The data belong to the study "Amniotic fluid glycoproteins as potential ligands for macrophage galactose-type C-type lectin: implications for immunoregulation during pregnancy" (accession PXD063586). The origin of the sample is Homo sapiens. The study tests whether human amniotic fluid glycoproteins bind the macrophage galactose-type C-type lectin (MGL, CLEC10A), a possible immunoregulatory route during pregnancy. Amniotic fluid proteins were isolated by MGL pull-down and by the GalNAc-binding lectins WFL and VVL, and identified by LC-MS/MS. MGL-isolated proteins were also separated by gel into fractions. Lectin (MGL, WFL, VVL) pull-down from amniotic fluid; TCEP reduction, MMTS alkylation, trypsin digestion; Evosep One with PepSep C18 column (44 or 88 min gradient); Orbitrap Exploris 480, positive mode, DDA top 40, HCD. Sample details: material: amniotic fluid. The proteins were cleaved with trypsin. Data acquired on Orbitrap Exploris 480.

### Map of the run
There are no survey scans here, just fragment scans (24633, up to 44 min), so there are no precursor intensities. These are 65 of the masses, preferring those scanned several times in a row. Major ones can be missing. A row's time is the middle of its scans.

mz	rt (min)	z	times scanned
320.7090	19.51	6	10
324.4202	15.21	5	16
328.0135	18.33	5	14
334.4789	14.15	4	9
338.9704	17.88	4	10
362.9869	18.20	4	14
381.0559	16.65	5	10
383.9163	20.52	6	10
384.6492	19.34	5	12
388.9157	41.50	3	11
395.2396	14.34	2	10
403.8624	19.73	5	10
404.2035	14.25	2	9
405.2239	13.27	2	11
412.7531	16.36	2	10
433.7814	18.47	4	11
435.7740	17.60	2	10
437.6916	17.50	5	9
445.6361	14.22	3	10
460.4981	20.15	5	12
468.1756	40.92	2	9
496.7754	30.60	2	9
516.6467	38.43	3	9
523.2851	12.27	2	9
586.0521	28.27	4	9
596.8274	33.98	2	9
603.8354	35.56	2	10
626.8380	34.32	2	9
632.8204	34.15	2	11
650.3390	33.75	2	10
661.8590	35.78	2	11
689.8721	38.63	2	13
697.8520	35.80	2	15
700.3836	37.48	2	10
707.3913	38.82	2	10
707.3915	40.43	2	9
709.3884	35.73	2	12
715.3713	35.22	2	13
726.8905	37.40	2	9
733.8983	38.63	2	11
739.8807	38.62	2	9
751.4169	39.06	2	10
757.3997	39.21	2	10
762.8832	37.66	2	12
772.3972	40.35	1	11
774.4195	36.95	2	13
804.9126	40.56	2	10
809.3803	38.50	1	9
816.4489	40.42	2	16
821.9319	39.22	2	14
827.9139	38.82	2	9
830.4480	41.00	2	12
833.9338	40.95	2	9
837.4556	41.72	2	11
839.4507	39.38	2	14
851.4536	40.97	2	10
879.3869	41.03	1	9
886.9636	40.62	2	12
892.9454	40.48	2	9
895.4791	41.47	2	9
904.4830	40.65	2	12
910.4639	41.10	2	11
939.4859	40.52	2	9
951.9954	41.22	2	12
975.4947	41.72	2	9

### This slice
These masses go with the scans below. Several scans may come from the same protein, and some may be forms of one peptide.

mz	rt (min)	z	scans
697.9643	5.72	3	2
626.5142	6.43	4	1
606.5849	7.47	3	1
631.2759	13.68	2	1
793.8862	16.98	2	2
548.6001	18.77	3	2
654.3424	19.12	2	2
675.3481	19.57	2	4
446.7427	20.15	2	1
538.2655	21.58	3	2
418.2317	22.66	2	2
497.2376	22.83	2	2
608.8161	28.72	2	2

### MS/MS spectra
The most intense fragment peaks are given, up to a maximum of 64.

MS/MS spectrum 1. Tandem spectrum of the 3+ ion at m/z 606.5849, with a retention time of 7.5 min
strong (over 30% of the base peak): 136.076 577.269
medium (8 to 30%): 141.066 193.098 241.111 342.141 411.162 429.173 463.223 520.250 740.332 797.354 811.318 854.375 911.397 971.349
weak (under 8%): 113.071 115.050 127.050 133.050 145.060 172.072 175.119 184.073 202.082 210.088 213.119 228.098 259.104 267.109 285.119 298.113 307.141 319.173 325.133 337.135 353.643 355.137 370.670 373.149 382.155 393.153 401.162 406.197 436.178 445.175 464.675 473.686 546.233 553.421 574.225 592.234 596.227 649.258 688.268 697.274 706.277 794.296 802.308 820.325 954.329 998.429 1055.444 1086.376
Putative peptide: (+26.02)-GGSGGSYGGGGSGGGYGGGSGSR, fairly high, 85%
Peak labels: 113.071 a(2), 115.050 internal GG, 127.050 internal GS-H2O, 136.076 immonium Y, 141.066 b(2), 145.060 internal GS, 172.072 internal GGG, 175.119 y(1), 184.073 internal GSG-H2O, 202.082 internal GSG, 210.088 b(3)-H2O, 228.098 b(3), 259.104 internal GSGG, 267.109 b(4)-H2O, 285.119 b(4), 319.173 y(3), 342.141 b(5), 370.670 y(8) 2+, 411.162 b(6)-H2O, 429.173 b(6), 463.223 y(5), 520.250 y(6), 574.225 b(7)-H2O, 577.269 y(7), 592.234 b(7), 649.258 b(8), 688.268 b(9)-H2O, 706.277 b(9), 740.332 y(8), 797.354 y(9), 802.308 b(11)-H2O, 820.325 b(11), 854.375 y(10), 911.397 y(11), 998.429 y(12), 1055.444 y(13)

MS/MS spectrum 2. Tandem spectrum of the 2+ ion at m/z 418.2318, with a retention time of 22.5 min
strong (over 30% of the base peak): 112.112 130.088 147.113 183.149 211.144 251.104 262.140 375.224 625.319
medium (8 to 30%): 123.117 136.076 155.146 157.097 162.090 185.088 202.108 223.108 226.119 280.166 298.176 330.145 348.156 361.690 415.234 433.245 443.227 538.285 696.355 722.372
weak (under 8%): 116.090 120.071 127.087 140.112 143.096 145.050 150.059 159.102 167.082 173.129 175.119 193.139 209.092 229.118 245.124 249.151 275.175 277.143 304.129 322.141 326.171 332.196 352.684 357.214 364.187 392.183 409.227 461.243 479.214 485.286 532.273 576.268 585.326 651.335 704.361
Putative peptide: LPSYLDK, low, 50%; else IPSYLDK, low, 50%
Peak labels, taking the likeliest candidate: 130.088 y(1)-NH3, 136.076 immonium Y, 147.113 y(1), 183.149 a(2), 211.144 b(2), 223.108 internal SY-CO, 229.118 internal LD, 251.104 internal SY, 262.140 y(2), 280.166 b(3)-H2O, 298.176 b(3), 330.145 internal PSY-H2O, 348.156 internal PSY, 352.684 y(6)-H2O 2+, 357.214 y(3)-H2O, 361.690 y(6) 2+, 364.187 internal SYL, 375.224 y(3), 392.183 internal YLD, 409.227 precursor-H2O 2+, 433.245 a(4), 443.227 b(4)-H2O, 461.243 b(4), 479.214 internal SYLD, 538.285 y(4), 576.268 internal PSYLD, 625.319 y(5), 704.361 y(6)-H2O, 722.372 y(6)

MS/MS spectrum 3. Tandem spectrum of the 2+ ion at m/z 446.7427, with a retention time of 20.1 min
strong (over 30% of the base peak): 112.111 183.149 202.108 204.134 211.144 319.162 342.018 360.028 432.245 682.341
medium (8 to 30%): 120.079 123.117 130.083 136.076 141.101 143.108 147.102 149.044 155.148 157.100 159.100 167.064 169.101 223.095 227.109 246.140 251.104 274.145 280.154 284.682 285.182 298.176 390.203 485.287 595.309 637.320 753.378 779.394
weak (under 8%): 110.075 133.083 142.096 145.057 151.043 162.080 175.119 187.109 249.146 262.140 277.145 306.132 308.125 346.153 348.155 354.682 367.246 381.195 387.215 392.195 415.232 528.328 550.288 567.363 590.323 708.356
Putative peptide: LPSYLDK(+57.02), medium, 70%
Peak labels: 136.076 immonium Y, 183.149 a(2), 187.109 y(1)-NH3, 204.134 y(1), 211.144 b(2), 298.176 b(3), 319.162 y(2), 348.155 internal PSY, 381.195 y(6)-H2O 2+, 390.203 y(6) 2+, 432.245 y(3), 595.309 y(4), 682.341 y(5), 779.394 y(6)

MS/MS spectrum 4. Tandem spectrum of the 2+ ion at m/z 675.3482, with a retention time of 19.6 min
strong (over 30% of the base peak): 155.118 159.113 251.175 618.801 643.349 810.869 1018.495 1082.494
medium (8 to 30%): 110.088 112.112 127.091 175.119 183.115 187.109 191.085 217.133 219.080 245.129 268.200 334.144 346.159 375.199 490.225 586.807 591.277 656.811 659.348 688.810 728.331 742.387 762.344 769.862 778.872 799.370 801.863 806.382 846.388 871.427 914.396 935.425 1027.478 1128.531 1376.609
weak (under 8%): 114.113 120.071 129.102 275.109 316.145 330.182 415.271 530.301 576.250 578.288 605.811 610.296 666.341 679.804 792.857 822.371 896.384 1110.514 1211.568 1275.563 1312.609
Putative peptide: (+26.02)-IKFEM(+15.99)EQNLR, medium, 65%
Peak labels: 112.112 a(1), 175.119 y(1), 251.175 b(2)-NH3, 268.200 b(2), 415.271 b(3), 530.301 y(4), 643.349 precursor-CH4SO 2+, 659.348 y(5), 666.341 precursor-H2O 2+, 742.387 y(6)-CH4SO, 806.382 y(6), 871.427 y(7)-CH4SO, 935.425 y(7), 1018.495 y(8)-CH4SO, 1082.494 y(8)

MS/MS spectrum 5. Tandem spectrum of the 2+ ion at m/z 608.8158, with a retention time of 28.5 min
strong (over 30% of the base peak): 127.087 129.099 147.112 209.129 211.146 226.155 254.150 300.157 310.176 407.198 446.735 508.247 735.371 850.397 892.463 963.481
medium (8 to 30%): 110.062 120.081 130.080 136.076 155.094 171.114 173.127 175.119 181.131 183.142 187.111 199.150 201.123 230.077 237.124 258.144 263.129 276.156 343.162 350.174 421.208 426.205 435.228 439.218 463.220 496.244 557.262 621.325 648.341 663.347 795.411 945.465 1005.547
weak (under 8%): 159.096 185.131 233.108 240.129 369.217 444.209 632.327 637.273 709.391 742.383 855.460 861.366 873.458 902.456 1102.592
Putative peptide: (+26.02)-QVLDNLTMEK, medium, 80%
Peak labels: 127.087 a(1), 147.112 y(1), 226.155 a(2), 230.077 internal DN, 237.124 b(2)-NH3, 254.150 b(2), 258.144 y(2)-H2O, 276.156 y(2), 343.162 internal LDN, 407.198 y(3), 444.209 internal DNLT, 508.247 y(4), 621.325 y(5), 709.391 b(6), 735.371 y(6), 850.397 y(7), 945.465 y(8)-H2O, 963.481 y(8)

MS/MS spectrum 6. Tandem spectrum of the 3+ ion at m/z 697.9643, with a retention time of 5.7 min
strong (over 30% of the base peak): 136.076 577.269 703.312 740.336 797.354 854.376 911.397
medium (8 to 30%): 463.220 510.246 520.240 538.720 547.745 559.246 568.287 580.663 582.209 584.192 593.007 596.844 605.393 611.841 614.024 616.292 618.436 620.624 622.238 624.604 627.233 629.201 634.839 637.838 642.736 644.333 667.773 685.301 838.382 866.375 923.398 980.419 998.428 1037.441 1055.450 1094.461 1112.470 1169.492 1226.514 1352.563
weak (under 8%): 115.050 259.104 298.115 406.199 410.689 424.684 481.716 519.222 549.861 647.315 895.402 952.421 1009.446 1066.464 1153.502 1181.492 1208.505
Relative to scan 1, this peptide measures about 274.14 Da heavier. Recurring here: scan 1's y(7), y(8), y(9), y(10), y(11), y(12) and y(13). Moved by the same mass: that scan's b(6) to 703.312 (b(9) here), b(7) to 866.375 (b(10) here), b(8) to 923.398 (b(11) here), b(9) to 980.419 (b(12) here), b(11) to 1094.461 (b(14) here).
Putative peptide: GSRGGSGGSYGGGGSGGGYGGGSGSR, high, 99%
Peak labels: 115.050 internal GG, 136.076 immonium Y, 259.104 internal GGSG, 424.684 b(10)-H2O 2+, 519.222 b(13) 2+, 577.269 y(7), 667.773 b(18)-H2O 2+, 685.301 b(9)-H2O, 703.312 b(9), 740.336 y(8), 797.354 y(9), 838.382 a(10), 854.376 y(10), 866.375 b(10), 895.402 a(11), 911.397 y(11), 923.398 b(11), 952.421 a(12), 980.419 b(12), 998.428 y(12), 1009.446 a(13), 1037.441 b(13), 1055.450 y(13), 1066.464 a(14), 1094.461 b(14), 1112.470 y(14), 1153.502 a(15), 1169.492 y(15), 1181.492 b(15), 1208.505 y(16)-H2O, 1226.514 y(16), 1352.563 b(18)

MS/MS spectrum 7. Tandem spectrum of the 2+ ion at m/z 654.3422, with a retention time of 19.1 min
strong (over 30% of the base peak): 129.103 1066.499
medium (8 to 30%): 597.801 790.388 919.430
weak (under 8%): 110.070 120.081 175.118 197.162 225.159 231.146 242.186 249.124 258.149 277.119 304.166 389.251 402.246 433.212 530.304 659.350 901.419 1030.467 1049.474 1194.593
Putative peptide: IKFEMEQNLR, high, 99%
Peak labels: 120.081 immonium F, 175.118 y(1), 225.159 b(2)-NH3, 242.186 b(2), 249.124 internal FE-CO, 277.119 internal FE, 389.251 b(3), 402.246 y(3), 530.304 y(4), 597.801 y(9) 2+, 659.350 y(5), 790.388 y(6), 901.419 y(7)-H2O, 919.430 y(7), 1049.474 y(8)-NH3, 1066.499 y(8), 1194.593 y(9)

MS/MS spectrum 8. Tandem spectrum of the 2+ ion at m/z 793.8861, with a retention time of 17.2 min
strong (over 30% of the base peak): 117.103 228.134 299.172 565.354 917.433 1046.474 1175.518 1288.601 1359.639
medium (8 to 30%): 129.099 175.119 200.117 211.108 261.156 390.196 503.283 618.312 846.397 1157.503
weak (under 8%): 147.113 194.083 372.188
Putative peptide: VQALEEANNDLENK, high, 99%
Peak labels: 147.113 y(1), 211.108 b(2)-NH3, 228.134 b(2), 261.156 y(2), 299.172 b(3), 372.188 y(3)-H2O, 390.196 y(3), 503.283 y(4), 618.312 y(5), 846.397 y(7), 917.433 y(8), 1046.474 y(9), 1157.503 y(10)-H2O, 1175.518 y(10), 1288.601 y(11), 1359.639 y(12)

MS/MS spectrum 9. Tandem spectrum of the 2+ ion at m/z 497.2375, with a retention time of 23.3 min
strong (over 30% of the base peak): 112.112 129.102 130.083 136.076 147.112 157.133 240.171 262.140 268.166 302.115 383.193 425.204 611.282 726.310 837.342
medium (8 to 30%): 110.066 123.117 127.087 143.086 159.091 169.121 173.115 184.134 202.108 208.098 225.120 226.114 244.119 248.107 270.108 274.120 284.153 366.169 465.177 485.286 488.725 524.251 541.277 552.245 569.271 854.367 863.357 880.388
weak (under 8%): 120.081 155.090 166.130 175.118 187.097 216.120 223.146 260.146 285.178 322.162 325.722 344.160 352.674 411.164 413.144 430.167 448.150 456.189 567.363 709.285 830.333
Putative peptide: (+26.02)-IQDWYDK, fairly high, 85%
Peak labels: 112.112 a(1), 129.102 y(1)-H2O, 136.076 immonium Y, 147.112 y(1), 159.091 immonium W, 240.171 a(2), 262.140 y(2), 268.166 b(2), 274.120 internal DW-CO, 302.115 internal DW, 366.169 b(3)-NH3, 383.193 b(3), 425.204 y(3), 465.177 internal DWY, 488.725 precursor-NH3 2+, 541.277 a(4), 552.245 b(4)-NH3, 569.271 b(4), 611.282 y(4), 709.285 y(5)-NH3, 726.310 y(5), 830.333 b(6)-NH3, 837.342 y(6)-NH3, 854.367 y(6)

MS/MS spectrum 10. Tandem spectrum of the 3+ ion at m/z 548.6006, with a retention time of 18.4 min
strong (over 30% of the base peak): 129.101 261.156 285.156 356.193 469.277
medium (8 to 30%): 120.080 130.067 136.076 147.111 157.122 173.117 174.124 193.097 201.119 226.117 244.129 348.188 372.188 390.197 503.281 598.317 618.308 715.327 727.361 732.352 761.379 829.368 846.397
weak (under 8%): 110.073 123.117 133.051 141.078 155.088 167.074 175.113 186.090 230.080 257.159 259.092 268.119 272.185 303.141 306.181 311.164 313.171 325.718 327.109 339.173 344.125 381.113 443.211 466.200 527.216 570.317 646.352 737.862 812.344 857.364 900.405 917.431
Relative to scan 8, the neutral mass is about 57.02 Da heavier. Shared peaks include scan 8's y(1), y(2), y(3), y(4), y(5), y(7) and y(8). Shifted by that mass: that scan's b(2) to 285.156, b(3) to 356.193.
Putative peptide: (+57.02)-VQALEEANNDLENK, medium, 75%
Peak labels: 129.101 a(1), 147.111 y(1), 244.129 y(2)-NH3, 257.159 a(2), 259.092 internal EE, 261.156 y(2), 285.156 b(2), 356.193 b(3), 372.188 y(3)-H2O, 390.197 y(3), 443.211 internal ALEE, 469.277 b(4), 503.281 y(4), 598.317 b(5), 618.308 y(5), 715.327 y(6)-NH3, 727.361 b(6), 732.352 y(6), 829.368 y(7)-NH3, 846.397 y(7), 900.405 y(8)-NH3, 917.431 y(8)

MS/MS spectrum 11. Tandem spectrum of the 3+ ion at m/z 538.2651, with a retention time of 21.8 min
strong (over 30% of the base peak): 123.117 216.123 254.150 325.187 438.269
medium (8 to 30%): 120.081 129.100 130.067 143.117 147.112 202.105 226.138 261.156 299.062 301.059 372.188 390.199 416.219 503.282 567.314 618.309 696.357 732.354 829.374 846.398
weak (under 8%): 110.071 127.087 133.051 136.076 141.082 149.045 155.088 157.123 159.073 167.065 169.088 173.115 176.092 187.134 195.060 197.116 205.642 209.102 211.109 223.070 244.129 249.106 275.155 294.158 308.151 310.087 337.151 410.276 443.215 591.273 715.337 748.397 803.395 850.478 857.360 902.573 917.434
Compared with scan 8, the neutral mass is about 26.02 Da heavier. Shared peaks include that scan's y(1), y(2), y(3), y(4), y(5), y(7) and y(8). Shifted by that mass: scan 8's b(2) to 254.150, b(3) to 325.187.
Putative peptide: (+26.02)-VQALEEANNDLENK, fairly high, 90%
Peak labels: 147.112 y(1), 244.129 y(2)-NH3, 254.150 b(2), 261.156 y(2), 325.187 b(3), 372.188 y(3)-H2O, 390.199 y(3), 410.276 a(4), 438.269 b(4), 443.215 internal ALEE, 503.282 y(4), 567.314 b(5), 618.309 y(5), 696.357 b(6), 732.354 y(6), 829.374 y(7)-NH3, 846.398 y(7), 917.434 y(8)

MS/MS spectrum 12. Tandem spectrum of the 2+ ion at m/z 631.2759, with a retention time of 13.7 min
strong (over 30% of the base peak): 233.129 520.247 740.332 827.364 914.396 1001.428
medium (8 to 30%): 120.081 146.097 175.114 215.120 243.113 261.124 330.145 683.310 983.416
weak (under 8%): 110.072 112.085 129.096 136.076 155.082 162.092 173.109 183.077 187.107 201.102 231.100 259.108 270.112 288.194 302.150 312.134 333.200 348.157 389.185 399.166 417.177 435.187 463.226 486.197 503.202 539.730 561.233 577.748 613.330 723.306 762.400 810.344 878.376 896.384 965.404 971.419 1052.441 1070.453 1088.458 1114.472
Putative peptide: (+26.02)-FSSSSGYGGGSSR, fairly high, 85%
Peak labels: 120.081 immonium F, 136.076 immonium Y, 146.097 a(1), 233.129 a(2), 243.113 b(2)-H2O, 261.124 b(2), 330.145 b(3)-H2O, 348.157 b(3), 417.177 b(4)-H2O, 435.187 b(4), 463.226 y(5), 520.247 y(6), 561.233 b(6)-H2O, 683.310 y(7), 723.306 y(8)-NH3, 740.332 y(8), 810.344 y(9)-NH3, 827.364 y(9), 896.384 y(10)-H2O, 914.396 y(10), 983.416 y(11)-H2O, 1001.428 y(11), 1070.453 y(12)-H2O, 1088.458 y(12)

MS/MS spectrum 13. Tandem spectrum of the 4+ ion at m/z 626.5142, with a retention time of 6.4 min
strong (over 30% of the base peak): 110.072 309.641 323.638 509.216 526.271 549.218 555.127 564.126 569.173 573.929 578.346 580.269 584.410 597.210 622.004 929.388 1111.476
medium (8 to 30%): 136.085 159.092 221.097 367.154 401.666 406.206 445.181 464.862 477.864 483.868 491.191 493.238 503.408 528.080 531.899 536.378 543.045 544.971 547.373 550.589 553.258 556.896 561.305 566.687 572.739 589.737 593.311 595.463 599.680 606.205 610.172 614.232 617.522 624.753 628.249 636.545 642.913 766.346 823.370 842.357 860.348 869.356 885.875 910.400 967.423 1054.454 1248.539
Putative peptide: (+26.02)-HGSGSGHSSSYGQHGSGSGWSSSSGR, medium, 75%
Peak labels: 110.072 immonium H, 136.085 a(1), 159.092 immonium W, 323.638 b(7) 2+, 367.154 b(8) 2+, 401.666 b(9)-H2O 2+, 406.206 y(4), 445.181 b(10)-H2O 2+, 464.862 b(14) 3+, 483.868 b(15) 3+, 493.238 y(5), 509.216 b(6), 580.269 y(6), 766.346 y(7), 823.370 y(8), 842.357 y(17) 2+, 860.348 b(19)-H2O 2+, 869.356 b(19) 2+, 885.875 y(18) 2+, 910.400 y(9), 929.388 y(19) 2+, 967.423 y(10), 1054.454 y(11), 1111.476 y(12), 1248.539 y(13)

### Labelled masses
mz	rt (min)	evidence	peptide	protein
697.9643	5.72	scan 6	GSRGGSGGSYGGGGSGGGYGGGSGSR	KRT9 (or a close relative), a contaminant
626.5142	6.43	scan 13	(+26.02)-HGSGSGHSSSYGQHGSGSGWSSSSGR (uncertain)	HRNR, a contaminant, if the peptide is right
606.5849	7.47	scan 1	(+26.02)-GGSGGSYGGGGSGGGYGGGSGSR	KRT9 (or a close relative), a contaminant
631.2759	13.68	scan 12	(+26.02)-FSSSSGYGGGSSR	KRT9 (or a close relative), a contaminant
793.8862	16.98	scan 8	VQALEEANNDLENK	KRT9 (or a close relative), a contaminant
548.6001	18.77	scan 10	(+57.02)-VQALEEANNDLENK (uncertain)	KRT9 (or a close relative), a contaminant, if the peptide is right
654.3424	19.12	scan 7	IKFEMEQNLR	KRT9 (or a close relative), a contaminant
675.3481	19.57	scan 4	(+26.02)-IKFEM(+15.99)EQNLR (uncertain)	KRT9 (or a close relative), a contaminant, if the peptide is right
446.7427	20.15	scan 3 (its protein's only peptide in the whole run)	LPSYLDK(+57.02) (uncertain)	TADA2B (or a close relative), if the peptide is right (rests on one peptide)
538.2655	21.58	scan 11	(+26.02)-VQALEEANNDLENK	KRT9 (or a close relative), a contaminant
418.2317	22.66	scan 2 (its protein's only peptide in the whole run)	LPSYLDK (I or L uncertain)	TADA2B (or a close relative) (rests on one peptide)
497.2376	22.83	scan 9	(+26.02)-IQDWYDK	KRT9 (or a close relative), a contaminant
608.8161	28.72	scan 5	(+26.02)-QVLDNLTMEK (uncertain)	KRT9 (or a close relative), a contaminant, if the peptide is right

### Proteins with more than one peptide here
- Scans 1, 6, 7, 8, 9, 11 and 12: 6 peptides of Keratin, type I cytoskeletal 9 (KRT9, P35527), a common contaminant. These scans cover residues 47-59, 171-191, 241-250 and 488-513 of its 623 residues. Scans 4, 5 and 10 may belong here too.